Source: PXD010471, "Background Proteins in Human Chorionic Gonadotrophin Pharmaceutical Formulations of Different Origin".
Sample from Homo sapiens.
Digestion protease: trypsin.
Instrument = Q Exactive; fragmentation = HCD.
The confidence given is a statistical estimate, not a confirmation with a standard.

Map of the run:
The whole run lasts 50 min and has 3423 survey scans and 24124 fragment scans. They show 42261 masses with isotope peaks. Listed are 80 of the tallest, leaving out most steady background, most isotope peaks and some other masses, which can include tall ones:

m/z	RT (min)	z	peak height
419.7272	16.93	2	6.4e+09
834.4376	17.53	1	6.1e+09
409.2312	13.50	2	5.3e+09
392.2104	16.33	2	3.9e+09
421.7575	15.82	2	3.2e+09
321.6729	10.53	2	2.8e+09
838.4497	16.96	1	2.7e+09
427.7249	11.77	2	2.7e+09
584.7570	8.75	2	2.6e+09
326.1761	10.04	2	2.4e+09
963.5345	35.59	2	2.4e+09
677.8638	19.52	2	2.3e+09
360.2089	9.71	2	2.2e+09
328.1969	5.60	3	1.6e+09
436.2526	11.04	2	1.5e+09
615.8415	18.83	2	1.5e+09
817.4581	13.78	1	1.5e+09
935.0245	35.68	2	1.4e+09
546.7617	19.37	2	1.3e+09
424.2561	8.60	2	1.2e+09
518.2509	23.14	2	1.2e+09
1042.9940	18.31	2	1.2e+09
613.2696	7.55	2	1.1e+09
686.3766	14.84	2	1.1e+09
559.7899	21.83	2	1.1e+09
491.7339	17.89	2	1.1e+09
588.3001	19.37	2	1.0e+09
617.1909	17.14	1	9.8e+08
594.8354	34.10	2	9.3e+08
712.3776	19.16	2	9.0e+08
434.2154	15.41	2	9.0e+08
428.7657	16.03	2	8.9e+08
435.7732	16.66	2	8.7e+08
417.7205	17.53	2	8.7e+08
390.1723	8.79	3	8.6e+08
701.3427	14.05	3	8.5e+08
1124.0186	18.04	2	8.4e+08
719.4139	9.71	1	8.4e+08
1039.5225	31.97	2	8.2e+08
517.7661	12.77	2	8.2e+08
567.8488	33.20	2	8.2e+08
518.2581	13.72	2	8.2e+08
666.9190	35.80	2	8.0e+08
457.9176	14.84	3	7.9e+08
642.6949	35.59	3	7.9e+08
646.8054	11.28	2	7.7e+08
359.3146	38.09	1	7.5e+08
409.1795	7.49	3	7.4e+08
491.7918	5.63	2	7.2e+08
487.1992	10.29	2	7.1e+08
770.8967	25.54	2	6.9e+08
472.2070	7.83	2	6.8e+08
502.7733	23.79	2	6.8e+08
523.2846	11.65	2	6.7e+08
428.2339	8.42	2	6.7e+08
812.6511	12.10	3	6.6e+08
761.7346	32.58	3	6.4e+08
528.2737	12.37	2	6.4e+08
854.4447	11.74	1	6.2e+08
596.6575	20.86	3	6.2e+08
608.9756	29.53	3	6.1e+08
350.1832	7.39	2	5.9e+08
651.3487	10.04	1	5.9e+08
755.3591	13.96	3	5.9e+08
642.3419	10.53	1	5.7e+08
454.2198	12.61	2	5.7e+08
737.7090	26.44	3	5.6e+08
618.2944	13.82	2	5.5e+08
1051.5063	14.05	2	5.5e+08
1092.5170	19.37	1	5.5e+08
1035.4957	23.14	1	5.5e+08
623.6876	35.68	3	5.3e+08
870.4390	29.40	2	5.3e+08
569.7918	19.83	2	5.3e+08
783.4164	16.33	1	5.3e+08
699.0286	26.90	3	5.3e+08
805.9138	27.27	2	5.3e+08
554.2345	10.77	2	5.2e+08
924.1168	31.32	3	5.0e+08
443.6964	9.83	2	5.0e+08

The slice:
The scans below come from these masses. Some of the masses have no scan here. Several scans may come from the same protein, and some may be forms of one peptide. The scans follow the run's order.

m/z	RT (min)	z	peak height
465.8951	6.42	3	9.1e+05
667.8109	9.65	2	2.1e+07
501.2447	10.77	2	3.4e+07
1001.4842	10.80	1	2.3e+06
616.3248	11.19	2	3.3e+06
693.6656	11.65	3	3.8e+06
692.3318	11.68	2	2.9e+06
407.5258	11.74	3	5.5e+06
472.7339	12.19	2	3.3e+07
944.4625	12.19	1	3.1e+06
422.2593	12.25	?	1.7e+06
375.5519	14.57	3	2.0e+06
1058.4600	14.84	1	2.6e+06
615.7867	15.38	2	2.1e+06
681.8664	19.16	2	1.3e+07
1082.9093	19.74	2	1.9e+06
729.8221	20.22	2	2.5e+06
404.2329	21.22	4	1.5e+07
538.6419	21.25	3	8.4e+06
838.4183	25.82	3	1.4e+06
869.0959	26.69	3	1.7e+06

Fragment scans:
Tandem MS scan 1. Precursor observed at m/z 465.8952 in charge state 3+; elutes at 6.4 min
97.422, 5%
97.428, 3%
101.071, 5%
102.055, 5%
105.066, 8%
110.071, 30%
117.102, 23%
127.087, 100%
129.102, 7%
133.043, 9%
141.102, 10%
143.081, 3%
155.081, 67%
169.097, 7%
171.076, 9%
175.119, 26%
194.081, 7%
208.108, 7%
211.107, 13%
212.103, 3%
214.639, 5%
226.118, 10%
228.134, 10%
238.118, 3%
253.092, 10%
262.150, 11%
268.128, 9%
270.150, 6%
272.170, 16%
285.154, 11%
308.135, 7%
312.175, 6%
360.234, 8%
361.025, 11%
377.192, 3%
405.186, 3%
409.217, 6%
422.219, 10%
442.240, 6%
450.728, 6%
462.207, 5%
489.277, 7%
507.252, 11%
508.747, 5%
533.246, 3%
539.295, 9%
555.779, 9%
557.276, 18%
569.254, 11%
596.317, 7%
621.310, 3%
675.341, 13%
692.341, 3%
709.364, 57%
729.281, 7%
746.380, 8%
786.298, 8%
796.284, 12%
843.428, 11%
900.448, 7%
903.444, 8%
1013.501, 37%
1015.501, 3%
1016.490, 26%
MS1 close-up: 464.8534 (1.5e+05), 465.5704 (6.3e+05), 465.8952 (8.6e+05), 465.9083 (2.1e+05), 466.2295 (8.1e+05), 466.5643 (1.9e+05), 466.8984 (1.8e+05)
Sequence: GPAGPP[Oxidation]GHP[Oxidation]GPP[Oxidation]GPR (confidence 75%); or other (confidence 25%)
Protein: Collagen alpha-1(XVII) chain (COL17A1, Q9UMD9), if the peptide is right
Ions assigned: 110.07: imm H, 127.09: a2, 141.10: internal PA-CO, 143.08: internal P[Oxidation]G-CO, 155.08: b2, 169.10: internal PA, 171.08: internal P[Oxidation]G, 175.12: y1, 208.11: b3-H2O, 211.11: internal PP[Oxidation], 226.12: b3, 268.13: internal GPP[Oxidation], 270.15: y5^2+, 272.17: y2, 308.14: internal P[Oxidation]GH, 405.19: internal PP[Oxidation]GH, 442.24: y4, 508.75: y10^2+, 539.30: y5, 557.28: y11^2+, 596.32: y6, 621.31: y13^2+, 692.34: y7-NH3, 709.36: y7, 903.44: y9, 1016.49: y10

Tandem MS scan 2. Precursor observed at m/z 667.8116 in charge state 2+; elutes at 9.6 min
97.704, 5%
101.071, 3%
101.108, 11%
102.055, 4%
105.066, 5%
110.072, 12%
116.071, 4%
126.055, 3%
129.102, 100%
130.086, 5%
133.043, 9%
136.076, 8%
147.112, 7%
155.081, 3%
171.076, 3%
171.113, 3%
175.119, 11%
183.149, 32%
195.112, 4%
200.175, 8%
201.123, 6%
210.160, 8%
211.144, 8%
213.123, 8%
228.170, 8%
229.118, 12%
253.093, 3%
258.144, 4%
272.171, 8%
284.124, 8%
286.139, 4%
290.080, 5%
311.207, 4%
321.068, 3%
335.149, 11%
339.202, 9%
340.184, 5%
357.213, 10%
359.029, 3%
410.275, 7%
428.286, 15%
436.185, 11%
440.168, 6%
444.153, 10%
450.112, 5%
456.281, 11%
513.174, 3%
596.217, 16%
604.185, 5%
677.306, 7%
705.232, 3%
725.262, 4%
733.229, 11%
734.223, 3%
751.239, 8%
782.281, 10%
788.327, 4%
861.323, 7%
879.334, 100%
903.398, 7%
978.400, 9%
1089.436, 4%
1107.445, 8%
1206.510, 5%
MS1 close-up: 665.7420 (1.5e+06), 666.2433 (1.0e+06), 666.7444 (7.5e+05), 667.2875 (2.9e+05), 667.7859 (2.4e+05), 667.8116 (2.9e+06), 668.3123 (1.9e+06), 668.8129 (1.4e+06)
Sequence: KVEVPGEC[Carbamidomethyl]C[Carbamidomethyl]EK (confidence 99%)
Protein: CCN family member 3 (CCN3, P48745)
Ions assigned: 101.11: a1, 102.06: imm E, 129.10: y1-H2O, 130.09: y1-NH3, 133.04: imm C(cam), 147.11: y1, 155.08: internal PG, 200.18: a2, 201.12: internal VE-CO, 210.16: b2-H2O, 211.14: b2-NH3, 228.17: b2, 229.12: internal VE, 258.14: y2-H2O, 284.12: internal PGE, 290.08: internal EC[Carbamidomethyl], 321.07: internal C[Carbamidomethyl]C[Carbamidomethyl], 339.20: b3-H2O, 340.18: b3-NH3, 357.21: b3, 428.29: a4, 436.19: y3, 440.17: y7^2+, 444.15: internal PGEC[Carbamidomethyl], 450.11: internal EC[Carbamidomethyl]C[Carbamidomethyl], 456.28: b4, 596.22: y4, 604.19: internal PGEC[Carbamidomethyl]C[Carbamidomethyl], 725.26: y5, 733.23: internal PGEC[Carbamidomethyl]C[Carbamidomethyl]E, 782.28: y6, 861.32: y7-H2O, 879.33: y7, 978.40: y8, 1089.44: y9-H2O, 1107.45: y9, 1206.51: y10

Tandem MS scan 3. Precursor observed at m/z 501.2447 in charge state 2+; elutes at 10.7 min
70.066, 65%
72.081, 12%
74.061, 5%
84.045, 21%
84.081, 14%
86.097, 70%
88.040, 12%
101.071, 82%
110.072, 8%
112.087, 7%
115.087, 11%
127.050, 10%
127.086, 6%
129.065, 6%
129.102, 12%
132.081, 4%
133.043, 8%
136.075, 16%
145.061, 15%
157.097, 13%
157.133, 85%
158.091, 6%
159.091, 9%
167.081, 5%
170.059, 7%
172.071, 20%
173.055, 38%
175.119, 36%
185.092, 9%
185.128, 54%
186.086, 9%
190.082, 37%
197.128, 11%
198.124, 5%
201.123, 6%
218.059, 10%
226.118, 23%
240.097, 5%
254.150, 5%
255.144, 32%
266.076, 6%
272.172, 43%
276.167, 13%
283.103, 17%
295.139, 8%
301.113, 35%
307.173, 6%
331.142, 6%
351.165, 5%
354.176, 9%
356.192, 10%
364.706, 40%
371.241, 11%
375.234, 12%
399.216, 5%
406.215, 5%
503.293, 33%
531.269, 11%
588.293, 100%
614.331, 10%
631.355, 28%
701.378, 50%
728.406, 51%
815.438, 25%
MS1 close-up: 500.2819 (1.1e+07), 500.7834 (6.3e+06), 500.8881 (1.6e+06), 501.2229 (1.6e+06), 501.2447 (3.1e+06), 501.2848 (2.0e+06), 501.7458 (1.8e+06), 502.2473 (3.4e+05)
Sequence: DGQIGC[Carbamidomethyl]VPR (confidence 99%)
Protein: CCN family member 3 (CCN3, P48745)
Ions assigned: 70.07: imm P, 72.08: imm V, 84.05: imm Q-NH3, 86.10: imm L/I, 88.04: a1, 101.07: imm Q, 112.09: imm R-NH3, 133.04: imm C(cam), 145.06: a2, 158.09: y1-NH3, 173.06: b2, 175.12: y1, 186.09: internal GQ, 197.13: internal VP, 218.06: internal GC[Carbamidomethyl], 255.14: y2-NH3, 272.17: y2, 283.10: b3-H2O, 301.11: b3, 331.14: internal IGC[Carbamidomethyl], 356.19: internal GQIG, 371.24: y3, 531.27: y4, 588.29: y5, 701.38: y6

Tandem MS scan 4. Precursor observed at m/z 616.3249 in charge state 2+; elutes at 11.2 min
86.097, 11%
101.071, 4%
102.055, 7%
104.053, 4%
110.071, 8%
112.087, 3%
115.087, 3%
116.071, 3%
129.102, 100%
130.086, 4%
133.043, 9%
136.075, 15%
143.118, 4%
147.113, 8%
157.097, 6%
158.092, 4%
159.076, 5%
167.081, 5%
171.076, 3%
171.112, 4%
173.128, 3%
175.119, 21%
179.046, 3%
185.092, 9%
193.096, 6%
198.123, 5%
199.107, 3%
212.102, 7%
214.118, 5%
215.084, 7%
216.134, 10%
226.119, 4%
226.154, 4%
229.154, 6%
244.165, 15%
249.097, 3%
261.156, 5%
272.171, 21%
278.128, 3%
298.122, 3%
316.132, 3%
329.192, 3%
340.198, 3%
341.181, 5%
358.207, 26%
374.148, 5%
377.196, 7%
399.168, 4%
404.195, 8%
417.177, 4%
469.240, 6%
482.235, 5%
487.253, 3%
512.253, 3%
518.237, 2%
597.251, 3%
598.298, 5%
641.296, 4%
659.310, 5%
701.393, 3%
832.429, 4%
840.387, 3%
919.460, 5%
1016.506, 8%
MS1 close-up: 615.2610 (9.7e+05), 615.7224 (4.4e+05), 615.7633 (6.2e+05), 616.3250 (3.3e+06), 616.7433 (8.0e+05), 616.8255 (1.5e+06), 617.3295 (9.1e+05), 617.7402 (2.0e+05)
Sequence: SKPSMTLEPNK (confidence 99%)
Protein: CD276 antigen (CD276, Q5ZPR3)
Ions assigned: 86.10: imm L/I, 102.06: imm E, 104.05: imm M, 129.10: y1-H2O, 130.09: y1-NH3, 147.11: y1, 198.12: b2-H2O, 199.11: b2-NH3, 216.13: b2, 261.16: y2, 298.12: internal PSM-H2O, 316.13: internal PSM, 340.20: y3-H2O, 341.18: y3-NH3, 358.21: y3, 417.18: internal PSMT, 469.24: y4-H2O, 487.25: y4, 659.31: internal PSMTLE, 701.39: y6, 832.43: y7, 919.46: y8, 1016.51: y9

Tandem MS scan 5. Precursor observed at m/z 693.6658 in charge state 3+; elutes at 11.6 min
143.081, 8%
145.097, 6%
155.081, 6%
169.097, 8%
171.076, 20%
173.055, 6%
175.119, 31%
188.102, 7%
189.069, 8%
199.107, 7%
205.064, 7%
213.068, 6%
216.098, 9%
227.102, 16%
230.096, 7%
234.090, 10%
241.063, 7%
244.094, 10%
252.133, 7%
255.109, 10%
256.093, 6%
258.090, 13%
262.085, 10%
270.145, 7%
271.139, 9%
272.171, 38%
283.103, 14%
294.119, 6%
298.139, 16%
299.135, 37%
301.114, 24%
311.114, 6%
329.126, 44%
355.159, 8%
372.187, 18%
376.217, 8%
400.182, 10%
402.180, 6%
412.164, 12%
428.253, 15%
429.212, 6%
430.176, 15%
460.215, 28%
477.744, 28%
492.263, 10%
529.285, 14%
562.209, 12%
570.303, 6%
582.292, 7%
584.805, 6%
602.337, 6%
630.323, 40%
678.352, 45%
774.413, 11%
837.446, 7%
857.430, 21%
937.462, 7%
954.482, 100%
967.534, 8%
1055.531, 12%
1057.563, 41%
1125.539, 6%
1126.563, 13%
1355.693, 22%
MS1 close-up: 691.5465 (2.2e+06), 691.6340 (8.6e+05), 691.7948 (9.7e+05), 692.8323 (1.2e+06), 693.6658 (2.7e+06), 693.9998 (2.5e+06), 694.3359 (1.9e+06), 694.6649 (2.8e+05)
Sequence: PQC[Carbamidomethyl]PGRC[Carbamidomethyl]PATPPTC[Carbamidomethyl]APGVR (confidence 85%); or other (confidence 15%)
Protein: CCN family member 3 (CCN3, P48745)
Ions assigned: 175.12: y1, 252.13: internal PAT-H2O, 270.15: internal PAT, 329.13: internal C[Carbamidomethyl]PA, 429.21: y8^2+, 430.18: internal C[Carbamidomethyl]PAT, 477.74: y9^2+, 857.43: y8, 937.46: y9-NH3, 954.48: y9, 1055.53: y10, 1126.56: y11

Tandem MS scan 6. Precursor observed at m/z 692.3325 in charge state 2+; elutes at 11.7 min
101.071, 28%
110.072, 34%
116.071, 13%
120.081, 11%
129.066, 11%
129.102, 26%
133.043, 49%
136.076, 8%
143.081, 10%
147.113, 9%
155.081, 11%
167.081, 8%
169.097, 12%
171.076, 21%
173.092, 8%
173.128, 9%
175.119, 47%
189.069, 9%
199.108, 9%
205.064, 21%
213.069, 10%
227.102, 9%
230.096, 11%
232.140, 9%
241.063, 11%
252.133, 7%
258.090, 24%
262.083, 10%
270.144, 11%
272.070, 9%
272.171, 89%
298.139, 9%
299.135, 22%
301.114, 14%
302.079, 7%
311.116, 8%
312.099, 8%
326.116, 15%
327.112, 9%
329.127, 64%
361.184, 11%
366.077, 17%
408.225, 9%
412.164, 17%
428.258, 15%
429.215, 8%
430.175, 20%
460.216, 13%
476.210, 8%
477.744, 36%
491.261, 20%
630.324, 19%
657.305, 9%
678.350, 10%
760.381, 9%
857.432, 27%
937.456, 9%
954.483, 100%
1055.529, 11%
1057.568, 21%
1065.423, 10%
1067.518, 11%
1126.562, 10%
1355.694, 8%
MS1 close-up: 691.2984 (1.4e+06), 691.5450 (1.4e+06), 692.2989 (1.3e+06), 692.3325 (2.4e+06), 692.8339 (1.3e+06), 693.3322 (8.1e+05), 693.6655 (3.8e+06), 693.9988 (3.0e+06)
Relative to scan 5, the neutral mass is about 695.33 Da lighter. Recurring here: that scan's y1, y8, y8^2+, y9, y9^2+, y10 and y11.
Sequence: C[Carbamidomethyl]PATPPTC[Carbamidomethyl]APGVR (confidence 99%)
Protein: CCN family member 3 (CCN3, P48745)
Ions assigned: 133.04: a1, 155.08: internal PG, 169.10: internal PA, 173.09: internal AT, 175.12: y1, 199.11: internal TP, 230.10: a2, 252.13: internal PAT-H2O, 258.09: b2, 262.08: internal TC[Carbamidomethyl], 270.14: internal PAT, 311.12: b3-H2O, 329.13: b3, 412.16: b4-H2O, 428.26: y4, 429.22: y8^2+, 430.18: b4, 477.74: y9^2+, 760.38: y7, 857.43: y8, 937.46: y9-NH3, 954.48: y9, 1055.53: y10, 1126.56: y11

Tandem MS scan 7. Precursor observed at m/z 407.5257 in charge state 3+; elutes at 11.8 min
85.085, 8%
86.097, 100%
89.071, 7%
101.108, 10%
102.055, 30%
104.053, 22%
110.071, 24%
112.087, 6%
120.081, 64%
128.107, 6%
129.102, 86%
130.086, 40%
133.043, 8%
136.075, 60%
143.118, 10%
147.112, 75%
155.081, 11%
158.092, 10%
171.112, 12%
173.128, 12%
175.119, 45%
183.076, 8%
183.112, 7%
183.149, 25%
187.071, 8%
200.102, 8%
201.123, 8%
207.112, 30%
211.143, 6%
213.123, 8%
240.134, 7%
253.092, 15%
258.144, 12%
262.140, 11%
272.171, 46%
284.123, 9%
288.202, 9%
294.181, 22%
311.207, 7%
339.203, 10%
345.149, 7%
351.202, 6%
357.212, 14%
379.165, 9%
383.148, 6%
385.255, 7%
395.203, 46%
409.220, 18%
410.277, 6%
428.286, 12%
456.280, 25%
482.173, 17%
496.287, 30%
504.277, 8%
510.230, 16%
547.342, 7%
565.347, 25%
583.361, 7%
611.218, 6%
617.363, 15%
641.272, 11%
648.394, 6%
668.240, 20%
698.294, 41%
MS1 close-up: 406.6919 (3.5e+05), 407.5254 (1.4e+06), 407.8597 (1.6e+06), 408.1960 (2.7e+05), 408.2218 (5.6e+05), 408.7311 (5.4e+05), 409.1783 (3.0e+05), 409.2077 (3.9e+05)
Relative to scan 2, the neutral mass is about 114.05 Da lighter. Shared peaks include scan 2's b3, b4 and y1. Shifted by that mass, divided by the ion's charge: that scan's y4 to 482.17, y5 to 611.22, y6 to 668.24, y7^2+ to 383.15.
Sequence: KVEVPGECCEK (confidence 99%)
Protein: CCN family member 3 (CCN3, P48745)
Ions assigned: 101.11: a1, 102.06: imm E, 129.10: y1-H2O, 130.09: y1-NH3, 147.11: y1, 211.14: b2-NH3, 258.14: y2-H2O, 339.20: b3-H2O, 357.21: b3, 379.17: y3, 383.15: y7^2+, 428.29: a4, 456.28: b4, 482.17: y4, 611.22: y5, 668.24: y6

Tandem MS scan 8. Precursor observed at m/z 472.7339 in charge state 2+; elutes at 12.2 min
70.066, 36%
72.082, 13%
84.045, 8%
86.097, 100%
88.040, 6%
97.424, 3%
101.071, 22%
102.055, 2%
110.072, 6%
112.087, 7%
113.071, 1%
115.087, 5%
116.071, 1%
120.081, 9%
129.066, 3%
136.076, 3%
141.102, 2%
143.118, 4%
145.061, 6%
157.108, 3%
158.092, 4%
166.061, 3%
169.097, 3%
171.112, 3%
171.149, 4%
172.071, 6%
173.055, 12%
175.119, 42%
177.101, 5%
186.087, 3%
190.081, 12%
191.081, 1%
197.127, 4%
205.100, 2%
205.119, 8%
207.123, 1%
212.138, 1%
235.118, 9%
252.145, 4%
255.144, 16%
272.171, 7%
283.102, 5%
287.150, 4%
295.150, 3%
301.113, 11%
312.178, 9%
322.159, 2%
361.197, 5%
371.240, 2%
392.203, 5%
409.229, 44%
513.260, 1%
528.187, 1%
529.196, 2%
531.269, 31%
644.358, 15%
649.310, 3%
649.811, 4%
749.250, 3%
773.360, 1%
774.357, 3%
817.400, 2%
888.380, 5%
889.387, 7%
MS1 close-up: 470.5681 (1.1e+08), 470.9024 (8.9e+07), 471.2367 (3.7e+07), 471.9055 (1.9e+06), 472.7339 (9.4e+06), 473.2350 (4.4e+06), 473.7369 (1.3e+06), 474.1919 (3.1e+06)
Against scan 3, the neutral mass is about 57.02 Da lighter. Shared peaks include scan 3's b2, b3, y1, y2 and y3. Moved by the same mass: that scan's y5 to 531.27, y6 to 644.36.
Sequence: DGQIGCVPR (confidence 99%)
Protein: CCN family member 3 (CCN3, P48745)
Ions assigned: 70.07: imm P, 72.08: imm V, 84.05: imm Q-NH3, 86.10: imm L/I, 88.04: a1, 101.07: imm Q, 112.09: imm R-NH3, 143.12: internal IG-CO, 145.06: a2, 157.11: y1-H2O, 158.09: y1-NH3, 171.11: internal IG, 173.06: b2, 175.12: y1, 186.09: internal GQ, 197.13: internal VP, 255.14: y2-NH3, 272.17: y2, 283.10: b3-H2O, 301.11: b3, 371.24: y3, 531.27: y5, 644.36: y6

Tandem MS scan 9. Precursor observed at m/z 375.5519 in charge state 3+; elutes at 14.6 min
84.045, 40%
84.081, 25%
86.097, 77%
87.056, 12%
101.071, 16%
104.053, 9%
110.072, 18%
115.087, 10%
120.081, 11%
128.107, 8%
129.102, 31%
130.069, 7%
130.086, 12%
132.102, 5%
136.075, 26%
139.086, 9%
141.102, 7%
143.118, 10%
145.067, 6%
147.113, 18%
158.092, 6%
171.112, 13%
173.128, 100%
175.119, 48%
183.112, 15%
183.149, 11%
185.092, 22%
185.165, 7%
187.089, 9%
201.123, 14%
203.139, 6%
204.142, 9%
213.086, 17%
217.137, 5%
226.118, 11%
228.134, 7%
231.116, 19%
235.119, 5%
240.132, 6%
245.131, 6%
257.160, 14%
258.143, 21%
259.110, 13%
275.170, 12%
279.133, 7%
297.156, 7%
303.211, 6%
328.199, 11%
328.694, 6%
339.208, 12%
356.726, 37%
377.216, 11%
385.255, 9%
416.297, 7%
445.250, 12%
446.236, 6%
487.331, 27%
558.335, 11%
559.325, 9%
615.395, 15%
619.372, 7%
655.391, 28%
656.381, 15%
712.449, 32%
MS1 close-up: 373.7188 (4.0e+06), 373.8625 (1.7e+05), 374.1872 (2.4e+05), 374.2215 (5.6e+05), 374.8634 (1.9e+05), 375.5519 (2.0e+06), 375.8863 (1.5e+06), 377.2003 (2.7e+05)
Sequence: SLPDPQALKR (confidence 99%)
Protein: Progranulin (GRN, P28799)
Ions assigned: 84.05: imm Q-NH3, 84.08: imm K-NH3, 86.10: imm L/I, 101.07: imm Q, 158.09: y1-NH3, 173.13: a2, 175.12: y1, 183.11: b2-H2O, 201.12: b2, 297.16: internal PQA, 303.21: y2, 356.73: y6^2+, 416.30: y3, 487.33: y4, 615.40: y5, 712.45: y6

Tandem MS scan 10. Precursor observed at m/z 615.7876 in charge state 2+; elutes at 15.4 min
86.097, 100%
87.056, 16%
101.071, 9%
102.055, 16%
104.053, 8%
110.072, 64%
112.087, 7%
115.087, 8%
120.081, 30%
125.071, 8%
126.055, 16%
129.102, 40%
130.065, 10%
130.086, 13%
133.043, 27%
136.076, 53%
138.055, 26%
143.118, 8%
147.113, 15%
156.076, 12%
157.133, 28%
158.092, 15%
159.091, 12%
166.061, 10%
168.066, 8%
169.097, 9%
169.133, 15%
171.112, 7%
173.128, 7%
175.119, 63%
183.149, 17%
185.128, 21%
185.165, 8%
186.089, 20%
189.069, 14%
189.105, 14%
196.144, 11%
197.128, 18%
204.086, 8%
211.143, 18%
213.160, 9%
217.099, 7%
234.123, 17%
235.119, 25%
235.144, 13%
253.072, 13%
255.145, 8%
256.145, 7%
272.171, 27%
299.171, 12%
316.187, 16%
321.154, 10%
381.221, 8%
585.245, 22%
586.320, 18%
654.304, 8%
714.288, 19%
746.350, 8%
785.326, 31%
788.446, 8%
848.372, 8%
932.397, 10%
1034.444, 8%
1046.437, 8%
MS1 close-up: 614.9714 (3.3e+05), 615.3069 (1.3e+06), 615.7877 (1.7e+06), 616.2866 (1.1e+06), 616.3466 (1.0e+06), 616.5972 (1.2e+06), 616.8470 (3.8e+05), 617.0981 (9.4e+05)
Sequence: LANFAESC[Carbamidomethyl]YR (confidence 99%)
Protein: Laminin subunit alpha-4 (LAMA4, Q16363)
Ions assigned: 86.10: imm L/I, 87.06: imm N, 102.06: imm E, 112.09: imm R-NH3, 120.08: imm F, 133.04: imm C(cam), 136.08: imm Y, 157.13: a2, 158.09: y1-NH3, 175.12: y1, 185.13: b2, 299.17: b3, 321.15: y2-NH3, 585.25: y4, 714.29: y5, 785.33: y6, 932.40: y7, 1046.44: y8

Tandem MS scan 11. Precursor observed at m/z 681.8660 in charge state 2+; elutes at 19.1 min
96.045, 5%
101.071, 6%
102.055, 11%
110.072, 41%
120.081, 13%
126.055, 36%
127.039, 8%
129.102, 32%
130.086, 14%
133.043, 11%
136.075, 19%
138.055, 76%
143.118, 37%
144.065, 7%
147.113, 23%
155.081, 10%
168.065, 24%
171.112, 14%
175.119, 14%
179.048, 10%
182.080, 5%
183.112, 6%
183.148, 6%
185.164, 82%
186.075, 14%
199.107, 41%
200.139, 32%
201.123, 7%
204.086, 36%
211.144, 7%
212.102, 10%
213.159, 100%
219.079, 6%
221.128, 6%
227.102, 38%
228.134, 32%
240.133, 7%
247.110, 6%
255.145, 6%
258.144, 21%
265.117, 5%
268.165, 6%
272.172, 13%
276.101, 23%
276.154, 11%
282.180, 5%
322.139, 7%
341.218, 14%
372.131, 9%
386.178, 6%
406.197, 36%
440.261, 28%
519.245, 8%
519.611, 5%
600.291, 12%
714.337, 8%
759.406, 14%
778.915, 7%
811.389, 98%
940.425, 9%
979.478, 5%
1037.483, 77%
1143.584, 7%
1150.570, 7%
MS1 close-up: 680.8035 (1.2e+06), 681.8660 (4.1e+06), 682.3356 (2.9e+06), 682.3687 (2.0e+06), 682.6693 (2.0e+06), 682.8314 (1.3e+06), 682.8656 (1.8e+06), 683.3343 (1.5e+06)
Sequence: VLLPEPNC[Carbamidomethyl]PAPR (confidence 99%)
Protein: CCN family member 3 (CCN3, P48745)
Ions assigned: 102.06: imm E, 133.04: imm C(cam), 175.12: y1, 185.16: a2, 213.16: b2, 255.15: y2-NH3, 272.17: y2, 372.13: internal PNC[Carbamidomethyl], 406.20: y7^2+, 440.26: y4, 519.25: y9^2+, 600.29: y5, 714.34: y6, 811.39: y7, 940.43: y8, 1037.48: y9, 1150.57: y10

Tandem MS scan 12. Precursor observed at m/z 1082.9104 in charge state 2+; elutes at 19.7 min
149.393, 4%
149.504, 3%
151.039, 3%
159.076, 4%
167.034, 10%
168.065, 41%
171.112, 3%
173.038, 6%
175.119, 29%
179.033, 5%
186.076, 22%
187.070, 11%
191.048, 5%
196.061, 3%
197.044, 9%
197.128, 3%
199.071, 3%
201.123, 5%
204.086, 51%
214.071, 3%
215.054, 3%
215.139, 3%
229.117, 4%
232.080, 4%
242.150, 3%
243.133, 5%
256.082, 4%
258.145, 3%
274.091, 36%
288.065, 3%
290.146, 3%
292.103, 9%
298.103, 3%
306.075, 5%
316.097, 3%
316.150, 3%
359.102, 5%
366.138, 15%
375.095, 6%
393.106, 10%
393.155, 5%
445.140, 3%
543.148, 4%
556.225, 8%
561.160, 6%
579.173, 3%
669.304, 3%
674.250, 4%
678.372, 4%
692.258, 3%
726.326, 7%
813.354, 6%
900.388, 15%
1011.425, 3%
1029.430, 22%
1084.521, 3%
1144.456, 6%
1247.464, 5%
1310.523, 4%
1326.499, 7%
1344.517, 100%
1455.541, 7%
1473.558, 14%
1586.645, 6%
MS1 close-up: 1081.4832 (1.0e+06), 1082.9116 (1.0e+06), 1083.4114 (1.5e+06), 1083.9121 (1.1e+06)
Sequence: GESCSDLEPCDESSGLYCDR (confidence 99%)
Protein: CCN family member 3 (CCN3, P48745)
Ions assigned: 159.08: a2, 171.11: internal GL, 173.04: internal SC-H2O, 175.12: y1, 187.07: b2, 191.05: internal SC, 201.12: internal DL-CO, 215.14: internal LE-CO, 229.12: internal DL, 243.13: internal LE, 258.15: internal SGL, 288.07: internal CSD-H2O, 290.15: y2, 306.08: internal CSD, 316.10: internal PCD, 316.15: internal SDL, 359.10: b4-H2O, 393.11: internal SCSD, 393.16: y3, 445.14: internal EPCD, 561.16: b6-H2O, 579.17: b6, 669.30: y5, 674.25: b7-H2O, 692.26: b7, 726.33: y6, 813.35: y7, 900.39: y8, 1011.43: y9-H2O, 1029.43: y9, 1144.46: y10, 1247.46: y11, 1326.50: y12-H2O, 1344.52: y12, 1455.54: y13-H2O, 1473.56: y13, 1586.65: y14

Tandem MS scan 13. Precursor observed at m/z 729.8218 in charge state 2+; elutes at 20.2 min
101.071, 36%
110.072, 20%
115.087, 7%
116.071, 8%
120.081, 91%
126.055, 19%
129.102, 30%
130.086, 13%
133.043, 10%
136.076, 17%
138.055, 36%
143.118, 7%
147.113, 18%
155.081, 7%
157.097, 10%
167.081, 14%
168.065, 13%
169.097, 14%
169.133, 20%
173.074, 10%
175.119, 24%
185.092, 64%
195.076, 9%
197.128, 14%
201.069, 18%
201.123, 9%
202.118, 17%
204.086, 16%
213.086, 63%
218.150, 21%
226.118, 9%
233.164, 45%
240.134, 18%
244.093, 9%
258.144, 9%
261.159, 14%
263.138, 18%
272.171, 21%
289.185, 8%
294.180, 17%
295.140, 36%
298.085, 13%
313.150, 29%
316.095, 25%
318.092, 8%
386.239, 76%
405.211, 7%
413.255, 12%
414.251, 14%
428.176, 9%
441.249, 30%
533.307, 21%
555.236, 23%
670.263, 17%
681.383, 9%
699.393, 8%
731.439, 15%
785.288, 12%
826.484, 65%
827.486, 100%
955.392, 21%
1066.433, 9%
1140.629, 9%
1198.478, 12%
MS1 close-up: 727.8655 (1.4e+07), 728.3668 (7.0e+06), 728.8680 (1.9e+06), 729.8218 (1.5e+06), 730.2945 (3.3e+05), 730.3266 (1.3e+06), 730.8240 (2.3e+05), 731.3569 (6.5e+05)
Sequence: FLDQGLDDNYCR (confidence 90%)
Protein: Hepatocyte growth factor-like protein (MST1, P26927) (or a close relative)
Ions assigned: 101.07: imm Q, 120.08: imm F, 136.08: imm Y, 175.12: y1, 233.16: a2, 261.16: b2, 555.24: y4, 670.26: y5, 785.29: y6, 955.39: y8, 1066.43: y9-NH3, 1198.48: y10

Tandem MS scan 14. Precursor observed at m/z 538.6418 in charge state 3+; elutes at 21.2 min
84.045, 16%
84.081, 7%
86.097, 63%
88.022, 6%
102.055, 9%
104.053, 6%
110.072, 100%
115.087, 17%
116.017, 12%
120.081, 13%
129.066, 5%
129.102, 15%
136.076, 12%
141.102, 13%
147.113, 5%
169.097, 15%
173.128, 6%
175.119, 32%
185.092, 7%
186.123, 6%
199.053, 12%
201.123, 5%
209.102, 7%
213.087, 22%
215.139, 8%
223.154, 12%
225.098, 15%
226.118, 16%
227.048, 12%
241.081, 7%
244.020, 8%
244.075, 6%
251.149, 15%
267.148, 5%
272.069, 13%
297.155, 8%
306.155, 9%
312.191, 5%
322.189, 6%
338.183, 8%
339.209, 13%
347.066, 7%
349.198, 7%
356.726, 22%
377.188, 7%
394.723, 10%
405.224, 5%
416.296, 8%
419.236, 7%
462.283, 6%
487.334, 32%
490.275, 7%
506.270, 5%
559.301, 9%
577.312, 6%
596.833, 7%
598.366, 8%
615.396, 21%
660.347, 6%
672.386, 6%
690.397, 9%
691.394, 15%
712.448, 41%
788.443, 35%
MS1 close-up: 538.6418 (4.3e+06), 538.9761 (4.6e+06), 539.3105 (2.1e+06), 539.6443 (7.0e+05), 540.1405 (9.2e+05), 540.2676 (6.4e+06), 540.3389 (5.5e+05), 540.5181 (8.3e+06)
Relative to scan 9, this peptide measures about 489.27 Da heavier. Shared peaks include that scan's y1, y3, y4, y5, y6 and y6^2+. Moved by the same mass: that scan's b2 to 690.40 (b7 here).
Sequence: APAHLSLPDPQALKR (confidence 99%)
Protein: Progranulin (GRN, P28799)
Ions assigned: 84.05: imm Q-NH3, 84.08: imm K-NH3, 86.10: imm L/I, 110.07: imm H, 141.10: a2, 169.10: b2, 173.13: internal LS-CO, 175.12: y1, 185.09: internal PD-CO, 201.12: internal LS, 209.10: internal AH, 213.09: internal PD, 223.15: internal HL-CO, 226.12: internal PQ, 251.15: internal HL, 297.16: internal PQA, 306.16: internal PAH, 322.19: internal AHL, 338.18: internal HLS, 349.20: a4, 356.73: y6^2+, 377.19: b4, 416.30: y3, 462.28: a5, 487.33: y4, 490.28: b5, 506.27: internal PAHLS, 559.30: b6-H2O, 577.31: b6, 598.37: y5-NH3, 615.40: y5, 672.39: b7-H2O, 690.40: b7, 712.45: y6

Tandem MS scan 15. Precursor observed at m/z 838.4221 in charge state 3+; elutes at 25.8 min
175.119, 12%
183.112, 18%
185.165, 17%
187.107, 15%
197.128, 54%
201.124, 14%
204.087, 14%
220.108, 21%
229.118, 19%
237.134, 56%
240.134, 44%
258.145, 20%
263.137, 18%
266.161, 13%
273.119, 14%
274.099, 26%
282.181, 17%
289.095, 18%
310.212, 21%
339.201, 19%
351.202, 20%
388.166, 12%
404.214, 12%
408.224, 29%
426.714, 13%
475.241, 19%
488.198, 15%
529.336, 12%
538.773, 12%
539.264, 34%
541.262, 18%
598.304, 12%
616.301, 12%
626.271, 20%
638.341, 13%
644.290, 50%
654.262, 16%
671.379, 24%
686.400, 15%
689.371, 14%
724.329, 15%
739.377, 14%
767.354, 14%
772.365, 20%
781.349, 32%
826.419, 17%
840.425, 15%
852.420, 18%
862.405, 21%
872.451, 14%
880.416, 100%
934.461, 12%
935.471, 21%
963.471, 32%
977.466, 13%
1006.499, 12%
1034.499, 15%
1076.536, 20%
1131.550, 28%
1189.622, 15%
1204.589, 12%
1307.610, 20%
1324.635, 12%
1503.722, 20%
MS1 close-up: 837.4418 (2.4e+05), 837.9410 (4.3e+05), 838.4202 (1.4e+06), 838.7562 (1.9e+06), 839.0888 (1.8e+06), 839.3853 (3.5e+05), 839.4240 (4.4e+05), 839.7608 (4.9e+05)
Sequence: VHKEDDGVPVIC[Carbamidomethyl]QVEHPAVTGNL (confidence 90%)
Protein: Cell adhesion molecule 1 (CADM1, Q9BY67)
Ions assigned: 229.12: y2-NH3, 237.13: b2, 240.13: internal VTG-H2O, 258.15: internal VTG, 273.12: internal TGN, 310.21: internal PVI, 388.17: internal C[Carbamidomethyl]QV, 404.21: y4, 488.20: internal KEDD, 538.77: b10^2+, 598.30: internal PVIC[Carbamidomethyl]Q, 671.38: y7, 724.33: b6, 781.35: b7, 852.42: a8, 862.41: b8-H2O, 880.42: b8, 977.47: b9, 1076.54: b10, 1189.62: b11, 1307.61: y12-NH3, 1324.64: y12

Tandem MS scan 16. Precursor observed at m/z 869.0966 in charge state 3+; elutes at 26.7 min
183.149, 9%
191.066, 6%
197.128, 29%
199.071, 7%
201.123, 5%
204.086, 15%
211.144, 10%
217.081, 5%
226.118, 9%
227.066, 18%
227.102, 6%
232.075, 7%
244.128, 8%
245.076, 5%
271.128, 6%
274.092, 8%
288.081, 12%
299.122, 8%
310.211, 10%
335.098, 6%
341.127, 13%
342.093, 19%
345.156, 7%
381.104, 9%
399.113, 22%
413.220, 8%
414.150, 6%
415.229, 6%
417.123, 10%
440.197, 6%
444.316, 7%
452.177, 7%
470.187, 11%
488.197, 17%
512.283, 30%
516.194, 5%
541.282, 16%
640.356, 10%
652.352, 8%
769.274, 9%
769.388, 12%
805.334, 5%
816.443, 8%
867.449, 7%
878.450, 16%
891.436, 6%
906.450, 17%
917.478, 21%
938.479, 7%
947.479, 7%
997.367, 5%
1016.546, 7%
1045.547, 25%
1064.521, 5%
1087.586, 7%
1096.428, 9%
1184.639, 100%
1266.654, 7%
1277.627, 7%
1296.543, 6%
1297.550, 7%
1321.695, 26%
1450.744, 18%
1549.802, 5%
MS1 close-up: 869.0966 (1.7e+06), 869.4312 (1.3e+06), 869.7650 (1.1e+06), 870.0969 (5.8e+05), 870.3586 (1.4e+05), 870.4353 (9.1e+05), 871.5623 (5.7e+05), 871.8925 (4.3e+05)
Sequence: EDDGVPVICQVEHPAVTGNLQTQR (confidence 99%)
Protein: Cell adhesion molecule 1 (CADM1, Q9BY67)
Ions assigned: 197.13: internal VP, 201.12: internal VT, 217.08: a2, 227.07: b2-H2O, 232.08: internal CQ, 245.08: b2, 288.08: internal DDG, 310.21: internal PVI, 342.09: b3-H2O, 345.16: internal ICQ, 399.11: b4-H2O, 413.22: internal PVIC, 417.12: b4, 488.20: a5, 516.19: b5, 541.28: internal PVICQ, 652.35: y12-H2O^2+, 917.48: y8, 938.48: y17-H2O^2+, 947.48: y17^2+, 1016.55: y9, 1045.55: y19^2+, 1087.59: y10, 1184.64: y11, 1321.70: y12, 1450.74: y13, 1549.80: y14

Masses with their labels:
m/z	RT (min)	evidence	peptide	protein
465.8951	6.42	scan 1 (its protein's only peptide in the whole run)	GPAGPP[Oxidation]GHP[Oxidation]GPP[Oxidation]GPR (uncertain)	COL17A1, if the peptide is right (rests on one peptide)
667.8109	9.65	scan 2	KVEVPGEC[Carbamidomethyl]C[Carbamidomethyl]EK	CCN3
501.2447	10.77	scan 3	DGQIGC[Carbamidomethyl]VPR	CCN3
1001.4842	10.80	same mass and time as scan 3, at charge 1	DGQIGC[Carbamidomethyl]VPR	CCN3
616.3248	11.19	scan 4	SKPSMTLEPNK	CD276
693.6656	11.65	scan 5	PQC[Carbamidomethyl]PGRC[Carbamidomethyl]PATPPTC[Carbamidomethyl]APGVR	CCN3
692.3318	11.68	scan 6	C[Carbamidomethyl]PATPPTC[Carbamidomethyl]APGVR	CCN3
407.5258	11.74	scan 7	KVEVPGECCEK	CCN3
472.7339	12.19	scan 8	DGQIGCVPR	CCN3
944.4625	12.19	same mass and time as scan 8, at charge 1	DGQIGCVPR	CCN3
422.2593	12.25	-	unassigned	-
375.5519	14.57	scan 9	SLPDPQALKR	GRN
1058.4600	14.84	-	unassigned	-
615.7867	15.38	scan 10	LANFAESC[Carbamidomethyl]YR	LAMA4
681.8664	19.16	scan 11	VLLPEPNC[Carbamidomethyl]PAPR	CCN3
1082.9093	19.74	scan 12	GESCSDLEPCDESSGLYCDR	CCN3
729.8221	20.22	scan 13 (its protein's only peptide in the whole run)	FLDQGLDDNYCR	MST1 (or a close relative) (rests on one peptide)
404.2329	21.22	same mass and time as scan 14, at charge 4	APAHLSLPDPQALKR	GRN
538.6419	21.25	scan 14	APAHLSLPDPQALKR	GRN
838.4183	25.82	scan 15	VHKEDDGVPVIC[Carbamidomethyl]QVEHPAVTGNL	CADM1
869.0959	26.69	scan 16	EDDGVPVICQVEHPAVTGNLQTQR	CADM1

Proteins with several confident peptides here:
- Scans 2, 3, 5, 6, 7, 8, 11 and 12: 6 peptides of CCN family member 3 (CCN3, P48745). These scans cover residues 37-55, 72-91, 135-143 and 148-170 of its 357 residues.
- Scans 9 and 14: 2 peptides of Progranulin (GRN, P28799). These scans cover residues 348-362 of its 593 residues.
- Scans 15 and 16: 2 peptides of Cell adhesion molecule 1 (CADM1, Q9BY67). These scans cover residues 209-235 of its 442 residues.